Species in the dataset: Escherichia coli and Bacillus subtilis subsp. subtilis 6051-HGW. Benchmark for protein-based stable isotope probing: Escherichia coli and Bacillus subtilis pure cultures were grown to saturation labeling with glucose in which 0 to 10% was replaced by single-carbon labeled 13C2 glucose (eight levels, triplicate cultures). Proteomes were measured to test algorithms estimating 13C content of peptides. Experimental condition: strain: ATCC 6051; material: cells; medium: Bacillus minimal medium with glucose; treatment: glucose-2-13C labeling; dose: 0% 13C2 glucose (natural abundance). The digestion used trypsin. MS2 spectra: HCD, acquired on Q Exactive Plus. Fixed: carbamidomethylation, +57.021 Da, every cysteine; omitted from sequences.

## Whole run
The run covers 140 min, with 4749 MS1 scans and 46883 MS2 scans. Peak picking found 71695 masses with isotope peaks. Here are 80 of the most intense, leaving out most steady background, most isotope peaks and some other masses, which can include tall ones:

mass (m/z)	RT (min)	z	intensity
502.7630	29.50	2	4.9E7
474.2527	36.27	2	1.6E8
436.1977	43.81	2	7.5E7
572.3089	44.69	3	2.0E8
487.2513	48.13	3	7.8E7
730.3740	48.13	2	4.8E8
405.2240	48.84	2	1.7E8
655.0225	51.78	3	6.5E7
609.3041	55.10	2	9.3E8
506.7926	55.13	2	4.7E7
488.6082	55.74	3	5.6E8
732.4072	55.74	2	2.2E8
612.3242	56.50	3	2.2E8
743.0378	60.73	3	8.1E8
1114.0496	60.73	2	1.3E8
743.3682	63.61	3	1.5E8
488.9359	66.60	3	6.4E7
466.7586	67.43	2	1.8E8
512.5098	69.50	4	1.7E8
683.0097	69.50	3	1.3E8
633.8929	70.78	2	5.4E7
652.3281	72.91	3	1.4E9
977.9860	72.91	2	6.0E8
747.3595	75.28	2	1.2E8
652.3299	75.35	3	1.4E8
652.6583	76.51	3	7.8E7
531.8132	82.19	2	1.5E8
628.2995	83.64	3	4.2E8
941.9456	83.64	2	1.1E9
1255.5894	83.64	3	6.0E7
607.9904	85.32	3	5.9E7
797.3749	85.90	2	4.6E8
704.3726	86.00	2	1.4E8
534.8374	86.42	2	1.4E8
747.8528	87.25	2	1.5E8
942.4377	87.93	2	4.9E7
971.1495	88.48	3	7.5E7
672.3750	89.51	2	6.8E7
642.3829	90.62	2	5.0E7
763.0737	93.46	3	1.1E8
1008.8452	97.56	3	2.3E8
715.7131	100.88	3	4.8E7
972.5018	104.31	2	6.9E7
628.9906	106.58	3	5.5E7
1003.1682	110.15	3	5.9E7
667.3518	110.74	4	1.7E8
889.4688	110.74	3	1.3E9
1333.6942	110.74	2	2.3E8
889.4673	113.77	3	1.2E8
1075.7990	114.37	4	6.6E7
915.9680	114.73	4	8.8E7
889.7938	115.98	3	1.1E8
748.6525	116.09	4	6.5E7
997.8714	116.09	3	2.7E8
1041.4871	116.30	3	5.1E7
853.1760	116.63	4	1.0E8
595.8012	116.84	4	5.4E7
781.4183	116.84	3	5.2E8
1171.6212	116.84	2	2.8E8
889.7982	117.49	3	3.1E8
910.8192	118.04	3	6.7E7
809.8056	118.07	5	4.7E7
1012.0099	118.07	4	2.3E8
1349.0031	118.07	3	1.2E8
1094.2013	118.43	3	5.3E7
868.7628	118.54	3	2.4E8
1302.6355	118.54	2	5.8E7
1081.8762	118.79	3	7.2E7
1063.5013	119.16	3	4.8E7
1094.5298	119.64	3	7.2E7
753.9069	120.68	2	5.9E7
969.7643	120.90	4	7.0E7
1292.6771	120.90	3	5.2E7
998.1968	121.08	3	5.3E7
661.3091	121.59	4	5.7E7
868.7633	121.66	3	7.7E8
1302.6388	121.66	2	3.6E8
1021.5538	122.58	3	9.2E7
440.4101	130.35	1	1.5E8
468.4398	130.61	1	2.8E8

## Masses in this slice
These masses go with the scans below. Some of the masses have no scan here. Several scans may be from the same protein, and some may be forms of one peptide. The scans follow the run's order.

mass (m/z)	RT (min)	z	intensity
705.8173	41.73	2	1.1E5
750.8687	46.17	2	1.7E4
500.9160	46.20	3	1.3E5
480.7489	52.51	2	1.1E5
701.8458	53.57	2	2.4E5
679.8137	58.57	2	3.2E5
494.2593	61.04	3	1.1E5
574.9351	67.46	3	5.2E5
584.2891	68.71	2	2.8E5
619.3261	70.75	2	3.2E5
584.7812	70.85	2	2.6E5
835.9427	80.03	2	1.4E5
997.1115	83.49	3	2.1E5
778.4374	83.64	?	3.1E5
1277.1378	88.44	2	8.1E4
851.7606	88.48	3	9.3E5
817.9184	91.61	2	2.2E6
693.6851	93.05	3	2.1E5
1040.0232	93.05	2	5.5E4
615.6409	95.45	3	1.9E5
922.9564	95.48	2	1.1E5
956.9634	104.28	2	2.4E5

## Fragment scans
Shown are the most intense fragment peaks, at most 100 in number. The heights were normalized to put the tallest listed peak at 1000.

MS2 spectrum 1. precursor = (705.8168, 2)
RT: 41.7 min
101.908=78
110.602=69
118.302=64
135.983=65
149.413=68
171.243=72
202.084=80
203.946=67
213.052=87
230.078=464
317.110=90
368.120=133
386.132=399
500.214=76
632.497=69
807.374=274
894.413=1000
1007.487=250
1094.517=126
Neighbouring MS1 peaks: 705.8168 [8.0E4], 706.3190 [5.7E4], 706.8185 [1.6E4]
Suggested sequence: NDSSISTGTNQMR
Match probability: 90%
Also possible: none
Protein: Flagellar hook-associated protein 2 (fliD, P39738)
Fragment ions:
m/z 894.413: y8
m/z 230.078: b2
m/z 386.132: b4-18
m/z 807.374: y7
m/z 1007.487: y9
m/z 1094.517: y10
m/z 317.110: b3
m/z 213.052: b2-17
m/z 202.084: a2

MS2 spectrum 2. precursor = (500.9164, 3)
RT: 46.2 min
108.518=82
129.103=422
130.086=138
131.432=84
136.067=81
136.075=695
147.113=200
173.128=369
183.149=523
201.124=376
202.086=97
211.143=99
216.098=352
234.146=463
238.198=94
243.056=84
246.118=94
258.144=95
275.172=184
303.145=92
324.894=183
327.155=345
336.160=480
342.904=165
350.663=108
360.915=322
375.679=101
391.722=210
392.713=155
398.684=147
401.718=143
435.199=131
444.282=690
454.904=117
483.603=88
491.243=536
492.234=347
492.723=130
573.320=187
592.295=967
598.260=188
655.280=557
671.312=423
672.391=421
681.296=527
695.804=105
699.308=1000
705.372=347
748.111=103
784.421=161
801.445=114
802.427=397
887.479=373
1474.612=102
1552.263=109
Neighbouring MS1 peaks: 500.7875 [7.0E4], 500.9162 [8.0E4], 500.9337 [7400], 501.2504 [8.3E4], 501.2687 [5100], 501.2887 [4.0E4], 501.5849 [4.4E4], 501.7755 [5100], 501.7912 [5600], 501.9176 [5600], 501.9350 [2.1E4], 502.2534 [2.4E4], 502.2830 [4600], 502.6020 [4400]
Suggested sequence: YRDYTPLTSEQK
Match probability: 99%
Also possible: none
Protein: Flagellar hook-associated protein 2 (fliD, P39738)
Fragment ions:
m/z 699.308: b5
m/z 592.295: y5
m/z 136.075: imm(Y)
m/z 491.243: y4
m/z 681.296: b5-18
m/z 183.149: int. PL-28
m/z 671.312: a5
m/z 129.103: y1-18
m/z 802.427: y7
m/z 705.372: y6
m/z 147.113: y1
m/z 598.260: b4
m/z 275.172: y2
m/z 784.421: y7-18
m/z 392.713: y7-18^2+
m/z 398.684: b6^2+
m/z 401.718: y7^2+
m/z 130.086: y1-17
m/z 435.199: b3
m/z 211.143: int. PL
m/z 258.144: y2-17
m/z 303.145: b2-17
Likely co-fragmented peptide: LSQVEPISK/2 at m/z 500.79, with b2 201.124, y2 234.146, y4 444.282, y5 573.320, y6 672.391, y8 887.479

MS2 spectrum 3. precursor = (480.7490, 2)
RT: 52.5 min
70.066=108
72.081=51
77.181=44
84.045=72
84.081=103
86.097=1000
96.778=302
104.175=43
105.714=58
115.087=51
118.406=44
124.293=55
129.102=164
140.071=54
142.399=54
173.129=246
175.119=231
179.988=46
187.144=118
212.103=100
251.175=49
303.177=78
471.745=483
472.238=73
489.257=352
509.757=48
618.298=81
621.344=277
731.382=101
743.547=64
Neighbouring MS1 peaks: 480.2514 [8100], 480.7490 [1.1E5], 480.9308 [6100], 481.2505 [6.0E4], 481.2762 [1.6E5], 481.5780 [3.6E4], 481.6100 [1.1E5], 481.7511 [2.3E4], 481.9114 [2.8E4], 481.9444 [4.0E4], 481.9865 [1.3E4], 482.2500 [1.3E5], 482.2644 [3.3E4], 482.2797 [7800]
Suggested sequence: QTLEWQR
Match probability: 99%
Also possible: none
Protein: Flagellar hook-associated protein 2 (fliD, P39738)
Fragment ions:
m/z 86.097: imm(L/I)
m/z 471.745: prec-18^2+
m/z 489.257: y3
m/z 175.119: y1
m/z 731.382: y5
m/z 212.103: b2-18
m/z 618.298: y4
m/z 303.177: y2
m/z 472.238: b4
m/z 84.045: imm(E-18)

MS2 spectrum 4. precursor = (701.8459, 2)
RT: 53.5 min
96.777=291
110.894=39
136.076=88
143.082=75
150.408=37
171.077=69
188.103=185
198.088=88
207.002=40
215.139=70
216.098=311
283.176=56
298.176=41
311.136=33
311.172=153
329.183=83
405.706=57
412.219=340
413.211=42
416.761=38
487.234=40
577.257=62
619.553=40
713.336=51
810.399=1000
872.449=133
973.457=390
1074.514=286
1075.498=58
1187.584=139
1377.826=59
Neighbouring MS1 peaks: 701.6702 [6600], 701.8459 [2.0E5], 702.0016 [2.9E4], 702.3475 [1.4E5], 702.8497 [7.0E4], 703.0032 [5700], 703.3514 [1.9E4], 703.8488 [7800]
Suggested sequence: NTLTYPSTYQSK
Match probability: 90%
Also possible: none
Protein: Flagellar hook-associated protein 2 (fliD, P39738)
Fragment ions:
m/z 810.399: y7
m/z 973.457: y8
m/z 412.219: b4-18
m/z 216.098: b2
m/z 1074.514: y9
m/z 188.103: a2
m/z 311.172: b3-18
m/z 1187.584: y10
m/z 198.088: b2-18
m/z 136.076: imm(Y)
m/z 329.183: b3
m/z 215.139: int. TL
m/z 577.257: int. PSTYQ
m/z 405.706: y7^2+
m/z 713.336: y6
m/z 413.211: b4-17
m/z 487.234: y8^2+

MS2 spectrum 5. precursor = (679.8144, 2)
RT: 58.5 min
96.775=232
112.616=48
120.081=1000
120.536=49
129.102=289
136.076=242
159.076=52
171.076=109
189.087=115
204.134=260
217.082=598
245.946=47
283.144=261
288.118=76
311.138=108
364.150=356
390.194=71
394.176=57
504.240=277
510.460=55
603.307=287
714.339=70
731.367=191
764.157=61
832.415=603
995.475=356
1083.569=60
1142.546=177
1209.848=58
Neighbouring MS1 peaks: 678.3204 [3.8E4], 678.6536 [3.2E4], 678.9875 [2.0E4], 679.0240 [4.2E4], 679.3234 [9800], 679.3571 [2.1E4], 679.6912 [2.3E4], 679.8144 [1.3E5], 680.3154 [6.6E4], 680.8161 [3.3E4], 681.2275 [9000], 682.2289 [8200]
Suggested sequence: TDFYTQVNADGK
Match probability: 99%
Also possible: none
Protein: Flagellar hook-associated protein 2 (fliD, P39738)
Fragment ions:
m/z 120.081: imm(F)
m/z 832.415: y8
m/z 217.082: b2
m/z 364.150: b3
m/z 995.475: y9
m/z 129.102: y1-18
m/z 603.307: y6
m/z 504.240: y5
m/z 283.144: int. FY-28
m/z 204.134: y2
m/z 136.076: imm(Y)
m/z 731.367: y7
m/z 1142.546: y10
m/z 189.087: a2
m/z 311.138: int. FY
m/z 390.194: y4
m/z 714.339: y7-17

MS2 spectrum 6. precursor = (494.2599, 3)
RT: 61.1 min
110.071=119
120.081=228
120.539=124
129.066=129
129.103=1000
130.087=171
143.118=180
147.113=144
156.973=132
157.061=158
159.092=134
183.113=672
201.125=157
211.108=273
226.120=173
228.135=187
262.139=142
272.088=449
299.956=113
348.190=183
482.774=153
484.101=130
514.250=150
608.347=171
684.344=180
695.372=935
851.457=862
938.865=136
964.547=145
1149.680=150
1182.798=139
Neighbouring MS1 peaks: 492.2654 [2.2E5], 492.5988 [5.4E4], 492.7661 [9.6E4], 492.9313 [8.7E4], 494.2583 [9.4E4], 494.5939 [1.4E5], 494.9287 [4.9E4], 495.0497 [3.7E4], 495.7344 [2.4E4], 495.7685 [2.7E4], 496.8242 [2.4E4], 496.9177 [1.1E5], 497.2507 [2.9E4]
Suggested sequence: LNSSDLGVSAFKDK
Match probability: 99%
Also possible: none
Protein: Flagellar hook-associated protein 2 (fliD, P39738)
Fragment ions:
m/z 129.103: y1-18
m/z 695.372: y6
m/z 851.457: y8
m/z 211.108: b2-17
m/z 120.081: imm(F)
m/z 228.135: b2
m/z 348.190: y6^2+
m/z 684.344: y13^2+
m/z 130.087: y1-17
m/z 608.347: y5
m/z 482.774: y9^2+
m/z 964.547: y9
m/z 147.113: y1
m/z 262.139: y2

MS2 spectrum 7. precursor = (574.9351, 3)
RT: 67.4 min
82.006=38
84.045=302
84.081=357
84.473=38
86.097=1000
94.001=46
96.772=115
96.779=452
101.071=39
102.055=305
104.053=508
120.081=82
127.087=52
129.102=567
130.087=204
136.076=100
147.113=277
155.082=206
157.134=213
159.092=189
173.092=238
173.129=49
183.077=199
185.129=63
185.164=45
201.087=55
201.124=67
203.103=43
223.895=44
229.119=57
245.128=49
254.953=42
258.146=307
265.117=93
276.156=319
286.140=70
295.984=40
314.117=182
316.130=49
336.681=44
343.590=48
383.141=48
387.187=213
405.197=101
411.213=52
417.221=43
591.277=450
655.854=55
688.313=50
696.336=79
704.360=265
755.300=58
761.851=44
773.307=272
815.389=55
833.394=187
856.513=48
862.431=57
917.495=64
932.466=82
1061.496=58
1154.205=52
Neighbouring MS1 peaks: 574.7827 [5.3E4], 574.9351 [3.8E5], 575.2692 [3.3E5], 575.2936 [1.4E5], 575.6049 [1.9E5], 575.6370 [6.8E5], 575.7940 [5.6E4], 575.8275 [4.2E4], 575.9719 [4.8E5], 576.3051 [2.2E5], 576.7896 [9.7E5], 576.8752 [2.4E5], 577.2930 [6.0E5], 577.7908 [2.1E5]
Suggested sequence: EAMSDKEVELWEEK
Match probability: 99%
Also possible: none
Protein: Flagellar hook-associated protein 2 (fliD, P39738)
Fragment ions:
m/z 86.097: imm(L/I)
m/z 129.102: y1-18
m/z 104.053: imm(M)
m/z 591.277: y4
m/z 84.081: imm(K-17)
m/z 276.156: y2
m/z 258.146: y2-18
m/z 102.055: a1
m/z 84.045: imm(E-18)
m/z 147.113: y1
m/z 773.307: b7-18
m/z 704.360: y5
m/z 173.092: a2
m/z 387.187: y3-18
m/z 130.087: y1-17
m/z 183.077: b2-18
m/z 159.092: imm(W)
m/z 833.394: y6
m/z 314.117: b3-18
m/z 405.197: y3
m/z 932.466: y7
m/z 696.336: y11^2+
m/z 201.124: int. EV-28
m/z 1061.496: y8
m/z 229.119: int. EV
m/z 815.389: y6-18
m/z 201.087: b2
m/z 316.130: int. WE
m/z 761.851: y12^2+
m/z 203.103: y3^2+

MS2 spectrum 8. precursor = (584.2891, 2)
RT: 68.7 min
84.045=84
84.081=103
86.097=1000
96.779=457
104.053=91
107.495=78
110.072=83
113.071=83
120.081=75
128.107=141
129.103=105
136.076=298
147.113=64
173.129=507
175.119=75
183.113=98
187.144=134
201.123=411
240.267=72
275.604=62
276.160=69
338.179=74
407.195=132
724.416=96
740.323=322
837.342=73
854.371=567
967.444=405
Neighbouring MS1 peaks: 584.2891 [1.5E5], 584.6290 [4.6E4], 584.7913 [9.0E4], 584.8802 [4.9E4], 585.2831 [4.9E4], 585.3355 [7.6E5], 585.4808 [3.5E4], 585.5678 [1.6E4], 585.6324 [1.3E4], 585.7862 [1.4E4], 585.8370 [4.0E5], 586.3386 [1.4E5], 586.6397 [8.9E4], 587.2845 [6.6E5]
Suggested sequence: VTINGFEMEK
Match probability: 99%
Also possible: none
Protein: Flagellar hook-associated protein 2 (fliD, P39738)
Fragment ions:
m/z 86.097: imm(L/I)
m/z 854.371: y7
m/z 173.129: a2
m/z 201.123: b2
m/z 740.323: y6
m/z 407.195: y3
m/z 129.103: y1-18
m/z 84.081: imm(K-17)
m/z 183.113: b2-18
m/z 104.053: imm(M)
m/z 84.045: imm(E-18)
m/z 120.081: imm(F)
m/z 837.342: y7-17
m/z 147.113: y1

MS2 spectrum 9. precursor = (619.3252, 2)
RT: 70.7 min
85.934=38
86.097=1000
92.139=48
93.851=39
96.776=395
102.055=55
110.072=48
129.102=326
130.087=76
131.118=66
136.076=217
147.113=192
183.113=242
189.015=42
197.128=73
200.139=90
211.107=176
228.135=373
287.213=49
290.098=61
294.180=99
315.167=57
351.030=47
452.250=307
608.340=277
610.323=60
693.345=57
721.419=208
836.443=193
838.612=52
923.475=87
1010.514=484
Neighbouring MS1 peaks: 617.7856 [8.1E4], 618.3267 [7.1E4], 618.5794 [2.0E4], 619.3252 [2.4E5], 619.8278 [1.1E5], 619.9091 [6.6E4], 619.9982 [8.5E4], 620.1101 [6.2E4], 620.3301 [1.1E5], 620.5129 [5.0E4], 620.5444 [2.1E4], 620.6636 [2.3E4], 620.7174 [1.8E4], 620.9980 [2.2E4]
Against scan 6, the neutral mass is about 243.12 Da lighter. Recurring here: that scan's b2 and y1. Moved by the same mass: scan 6's y6 to 452.250 (y4 here), y8 to 608.340 (y6 here), y9 to 721.419 (y7 here).
Suggested sequence: LNSSDLGVSAFK
Match probability: 99%
Also possible: none
Protein: Flagellar hook-associated protein 2 (fliD, P39738)
Fragment ions:
m/z 86.097: imm(L/I)
m/z 1010.514: y10
m/z 228.135: b2
m/z 129.102: y1-18
m/z 452.250: y4
m/z 608.340: y6
m/z 721.419: y7
m/z 836.443: y8
m/z 147.113: y1
m/z 211.107: b2-17
m/z 294.180: y2
m/z 200.139: a2
m/z 923.475: y9
m/z 130.087: y1-17
m/z 290.098: int. SSD
m/z 610.323: prec-18^2+
m/z 315.167: b3

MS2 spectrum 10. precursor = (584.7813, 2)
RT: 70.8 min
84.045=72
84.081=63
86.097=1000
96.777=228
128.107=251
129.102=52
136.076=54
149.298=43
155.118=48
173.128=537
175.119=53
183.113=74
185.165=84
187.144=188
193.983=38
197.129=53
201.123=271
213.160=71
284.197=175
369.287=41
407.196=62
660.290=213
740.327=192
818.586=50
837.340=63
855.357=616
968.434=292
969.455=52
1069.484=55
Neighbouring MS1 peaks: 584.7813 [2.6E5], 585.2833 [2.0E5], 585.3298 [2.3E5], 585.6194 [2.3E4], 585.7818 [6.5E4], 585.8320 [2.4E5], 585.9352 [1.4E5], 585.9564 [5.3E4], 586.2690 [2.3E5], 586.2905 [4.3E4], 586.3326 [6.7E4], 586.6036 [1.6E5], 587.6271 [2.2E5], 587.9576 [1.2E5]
Compared with scan 8, this peptide measures about 0.98 Da heavier. Shared peaks include that scan's b2, y3 and y6. Shifted by that mass: scan 8's y7 to 855.357.
Suggested sequence: VTIN[+0.9840]GFEMEK
Match probability: 99%
Also possible: none
Protein: Flagellar hook-associated protein 2 (fliD, P39738)
Fragment ions:
m/z 86.097: imm(L/I)
m/z 855.357: y7
m/z 173.128: a2
m/z 968.434: y8
m/z 201.123: b2
m/z 740.327: y6
m/z 183.113: b2-18
m/z 84.045: imm(E-18)
m/z 84.081: imm(K-17)
m/z 837.340: y7-18
m/z 407.196: y3
m/z 1069.484: y9
m/z 129.102: y1-18

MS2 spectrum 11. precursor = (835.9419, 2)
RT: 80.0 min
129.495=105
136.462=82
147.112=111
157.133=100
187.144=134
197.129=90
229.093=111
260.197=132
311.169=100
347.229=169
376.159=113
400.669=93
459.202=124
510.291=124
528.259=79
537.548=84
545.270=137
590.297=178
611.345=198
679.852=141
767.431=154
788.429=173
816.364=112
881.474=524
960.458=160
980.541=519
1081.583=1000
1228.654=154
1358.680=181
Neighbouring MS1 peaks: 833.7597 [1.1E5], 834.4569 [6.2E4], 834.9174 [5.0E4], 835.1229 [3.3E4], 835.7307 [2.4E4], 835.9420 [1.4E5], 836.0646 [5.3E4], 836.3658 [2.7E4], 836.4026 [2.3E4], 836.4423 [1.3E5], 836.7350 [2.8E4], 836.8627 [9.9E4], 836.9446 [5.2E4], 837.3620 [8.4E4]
Suggested sequence: LTNNFTVNGVTYSIK
Match probability: 99%
Also possible: none
Protein: Flagellar hook-associated protein 2 (fliD, P39738)
Fragment ions:
m/z 1081.583: y10
m/z 881.474: y8
m/z 980.541: y9
m/z 611.345: y5
m/z 590.297: b5
m/z 347.229: y3
m/z 767.431: y7
m/z 1228.654: y11
m/z 187.144: a2
m/z 260.197: y2
m/z 510.291: y4
m/z 376.159: int. NNF
m/z 147.112: y1
m/z 229.093: int. NN
m/z 311.169: b3-18
m/z 197.129: b2-18

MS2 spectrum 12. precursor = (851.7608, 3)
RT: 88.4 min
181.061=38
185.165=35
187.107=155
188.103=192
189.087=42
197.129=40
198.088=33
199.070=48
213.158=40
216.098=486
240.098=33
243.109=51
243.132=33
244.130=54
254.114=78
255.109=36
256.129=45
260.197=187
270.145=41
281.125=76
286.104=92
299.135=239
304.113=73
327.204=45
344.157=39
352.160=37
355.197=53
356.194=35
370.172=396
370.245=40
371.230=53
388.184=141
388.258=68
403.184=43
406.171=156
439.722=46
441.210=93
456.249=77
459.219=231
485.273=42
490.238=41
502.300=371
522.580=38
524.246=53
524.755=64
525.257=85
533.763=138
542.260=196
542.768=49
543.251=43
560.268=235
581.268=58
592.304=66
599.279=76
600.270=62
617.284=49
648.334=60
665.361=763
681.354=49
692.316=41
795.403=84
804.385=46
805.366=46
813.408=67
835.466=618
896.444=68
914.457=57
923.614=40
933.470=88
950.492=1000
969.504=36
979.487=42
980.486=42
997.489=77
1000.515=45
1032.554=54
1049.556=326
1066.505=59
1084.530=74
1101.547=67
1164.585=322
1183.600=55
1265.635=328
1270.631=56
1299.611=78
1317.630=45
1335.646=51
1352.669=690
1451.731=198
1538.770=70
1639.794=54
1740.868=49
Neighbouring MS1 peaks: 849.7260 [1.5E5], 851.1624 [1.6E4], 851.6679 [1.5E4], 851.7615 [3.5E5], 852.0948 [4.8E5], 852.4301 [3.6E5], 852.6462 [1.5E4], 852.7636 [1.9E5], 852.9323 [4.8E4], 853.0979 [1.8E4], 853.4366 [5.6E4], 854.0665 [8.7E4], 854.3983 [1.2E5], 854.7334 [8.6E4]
Suggested sequence: NTTAATGPVTTSVSTDVDGIYNQIK
Match probability: 99%
Also possible: none
Protein: Flagellar hook-associated protein 2 (fliD, P39738)
Fragment ions:
m/z 950.492: y8
m/z 665.361: y5
m/z 1352.669: y12
m/z 835.466: y7
m/z 216.098: b2
m/z 370.172: b4-18
m/z 502.300: y4
m/z 1265.635: y11
m/z 1049.556: y9
m/z 1164.585: y10
m/z 299.135: b3-18
m/z 560.268: b6
m/z 459.219: b5
m/z 1451.731: y13
m/z 542.260: b6-18
m/z 188.103: a2
m/z 260.197: y2
m/z 406.171: int. YNQ
m/z 187.107: int. SV
m/z 388.184: b4
m/z 441.210: b5-18
m/z 286.104: int. STD-18
m/z 933.470: y8-17
m/z 795.403: b9-18
m/z 599.279: b7-18
m/z 1084.530: b12-18
m/z 304.113: int. STD
m/z 1538.770: y14
m/z 388.258: y3
m/z 896.444: b10-18
m/z 813.408: b9
m/z 600.270: b7-17
m/z 648.334: y5-17
m/z 914.457: b10
m/z 1270.631: b14-18
m/z 1183.600: b13-18
m/z 1639.794: y15
m/z 244.130: int. TAA
m/z 371.230: y3-17
m/z 355.197: int. TGPV
m/z 243.109: int. NQ
m/z 1335.646: y12-17
m/z 617.284: b7
m/z 1740.868: y16
m/z 199.070: b2-17
m/z 256.129: int. TGP
m/z 403.184: int. VSTD
m/z 189.087: int. TS
m/z 485.273: y4-17
m/z 370.245: y3-18
m/z 197.129: int. PV
m/z 356.194: int. NQI
m/z 198.088: b2-18

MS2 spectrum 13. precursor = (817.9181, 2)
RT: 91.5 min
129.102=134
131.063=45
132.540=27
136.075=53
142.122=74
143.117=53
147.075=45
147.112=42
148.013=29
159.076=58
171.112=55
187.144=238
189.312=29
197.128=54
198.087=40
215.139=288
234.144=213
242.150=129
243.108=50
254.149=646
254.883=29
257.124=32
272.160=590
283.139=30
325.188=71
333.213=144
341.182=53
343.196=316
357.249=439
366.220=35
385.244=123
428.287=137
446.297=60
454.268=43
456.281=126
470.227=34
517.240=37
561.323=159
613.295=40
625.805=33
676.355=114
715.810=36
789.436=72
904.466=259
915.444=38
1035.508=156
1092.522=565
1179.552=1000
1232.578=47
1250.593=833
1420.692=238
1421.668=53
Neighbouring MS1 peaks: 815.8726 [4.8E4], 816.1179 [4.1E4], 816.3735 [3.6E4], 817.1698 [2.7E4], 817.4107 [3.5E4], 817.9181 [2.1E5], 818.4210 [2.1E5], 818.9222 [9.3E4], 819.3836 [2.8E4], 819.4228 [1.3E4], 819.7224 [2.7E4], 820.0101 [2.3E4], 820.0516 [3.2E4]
Suggested sequence: ITGLASGMDIDDIVSK
Match probability: 99%
Also possible: none
Protein: Flagellar hook-associated protein 2 (fliD, P39738)
Fragment ions:
m/z 1179.552: y11
m/z 1250.593: y12
m/z 254.149: b3-18
m/z 272.160: b3
m/z 1092.522: y10
m/z 357.249: a4
m/z 343.196: int. TGLA
m/z 215.139: b2
m/z 904.466: y8
m/z 187.144: a2
m/z 1420.692: y14
m/z 234.144: y2
m/z 561.323: y5
m/z 1035.508: y9
m/z 333.213: y3
m/z 428.287: y4-18
m/z 129.102: y1-18
m/z 242.150: int. GLA
m/z 456.281: b5
m/z 385.244: b4
m/z 676.355: y6
m/z 789.436: y7
m/z 446.297: y4
m/z 159.076: int. TG
m/z 171.112: int. GL
m/z 197.128: b2-18
m/z 143.117: int. GL-28
m/z 1232.578: y12-18
m/z 147.112: y1
m/z 625.805: y12^2+

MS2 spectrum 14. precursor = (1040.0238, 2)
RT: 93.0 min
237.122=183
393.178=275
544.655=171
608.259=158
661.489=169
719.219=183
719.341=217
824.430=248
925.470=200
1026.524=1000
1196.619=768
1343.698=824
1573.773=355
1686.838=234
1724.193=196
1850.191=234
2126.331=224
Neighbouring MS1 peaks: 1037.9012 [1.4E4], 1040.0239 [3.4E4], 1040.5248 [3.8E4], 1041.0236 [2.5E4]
Suggested sequence: TYQLTEFGITTSSAYQLR
Match probability: 90%
Also possible: none
Protein: Flagellar hook-associated protein 2 (fliD, P39738)
Fragment ions:
m/z 1026.524: y9
m/z 1343.698: y12
m/z 1196.619: y11
m/z 1573.773: y14
m/z 393.178: b3
m/z 824.430: y7
m/z 1686.838: y15
m/z 925.470: y8
m/z 237.122: a2

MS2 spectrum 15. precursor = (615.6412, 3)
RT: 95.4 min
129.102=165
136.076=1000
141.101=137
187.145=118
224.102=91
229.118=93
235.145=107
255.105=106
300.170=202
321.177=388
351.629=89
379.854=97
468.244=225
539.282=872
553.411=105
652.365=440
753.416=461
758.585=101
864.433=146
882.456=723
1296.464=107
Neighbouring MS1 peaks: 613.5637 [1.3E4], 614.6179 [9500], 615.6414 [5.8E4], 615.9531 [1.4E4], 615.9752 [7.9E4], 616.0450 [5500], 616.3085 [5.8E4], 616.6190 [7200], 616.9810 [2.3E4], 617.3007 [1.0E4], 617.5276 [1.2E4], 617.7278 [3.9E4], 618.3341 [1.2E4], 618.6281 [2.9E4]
Suggested sequence: IWNGTEYVETIAFSSK
Match probability: 90%
Also possible: none
Protein: Flagellar hook-associated protein 2 (fliD, P39738)
Fragment ions:
m/z 136.076: imm(Y)
m/z 539.282: y5
m/z 882.456: y8
m/z 753.416: y7
m/z 652.365: y6
m/z 321.177: y3
m/z 468.244: y4
m/z 300.170: b2
m/z 129.102: y1-18
m/z 229.118: int. VE

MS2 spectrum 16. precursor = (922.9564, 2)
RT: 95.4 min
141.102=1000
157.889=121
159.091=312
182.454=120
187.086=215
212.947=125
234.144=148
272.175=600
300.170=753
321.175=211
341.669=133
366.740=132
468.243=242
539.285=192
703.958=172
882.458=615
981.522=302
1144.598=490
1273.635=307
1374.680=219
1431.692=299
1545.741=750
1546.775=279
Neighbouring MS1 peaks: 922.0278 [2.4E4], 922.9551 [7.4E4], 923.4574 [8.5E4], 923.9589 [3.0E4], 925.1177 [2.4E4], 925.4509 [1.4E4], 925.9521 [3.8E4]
The same neutral mass as scan 15, in a different charge state and at about the same time. Shared peaks include that scan's b2, y3, y4, y5 and y8.
Suggested sequence: IWNGTEYVETIAFSSK
Match probability: 99%
Also possible: none
Protein: Flagellar hook-associated protein 2 (fliD, P39738)
Fragment ions:
m/z 300.170: b2
m/z 1545.741: y14
m/z 882.458: y8
m/z 272.175: a2
m/z 1144.598: y10
m/z 159.091: imm(W)
m/z 1273.635: y11
m/z 981.522: y9
m/z 1431.692: y13
m/z 468.243: y4
m/z 1374.680: y12
m/z 321.175: y3
m/z 539.285: y5
m/z 234.144: y2

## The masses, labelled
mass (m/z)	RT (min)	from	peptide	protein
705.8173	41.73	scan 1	NDSSISTGTNQMR	fliD
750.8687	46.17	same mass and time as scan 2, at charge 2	YRDYTPLTSEQK	fliD
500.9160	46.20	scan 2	YRDYTPLTSEQK	fliD
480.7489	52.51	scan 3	QTLEWQR	fliD
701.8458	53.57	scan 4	NTLTYPSTYQSK	fliD
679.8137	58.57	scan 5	TDFYTQVNADGK	fliD
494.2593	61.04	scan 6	LNSSDLGVSAFKDK	fliD
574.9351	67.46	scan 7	EAMSDKEVELWEEK	fliD
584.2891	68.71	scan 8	VTINGFEMEK	fliD
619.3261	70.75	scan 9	LNSSDLGVSAFK	fliD
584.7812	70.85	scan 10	VTIN[+0.9840]GFEMEK	fliD
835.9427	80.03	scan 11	LTNNFTVNGVTYSIK	fliD
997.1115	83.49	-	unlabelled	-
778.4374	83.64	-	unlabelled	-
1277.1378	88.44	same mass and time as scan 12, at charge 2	NTTAATGPVTTSVSTDVDGIYNQIK	fliD
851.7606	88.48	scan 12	NTTAATGPVTTSVSTDVDGIYNQIK	fliD
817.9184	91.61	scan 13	ITGLASGMDIDDIVSK	fliD
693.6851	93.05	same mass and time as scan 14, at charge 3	TYQLTEFGITTSSAYQLR	fliD
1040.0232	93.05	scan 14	TYQLTEFGITTSSAYQLR	fliD
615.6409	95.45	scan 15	IWNGTEYVETIAFSSK	fliD
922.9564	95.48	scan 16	IWNGTEYVETIAFSSK	fliD
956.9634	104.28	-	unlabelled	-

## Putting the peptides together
- Scans 1, 2, 3, 4, 5, 6, 7, 8, 9, 10, 11, 12, 13, 14, 15 and 16: 14 peptides of Flagellar hook-associated protein 2 (fliD, P39738). These scans cover residues 5-20, 37-43, 63-74, 157-186, 230-279, 301-326 and 334-376 of its 498 residues.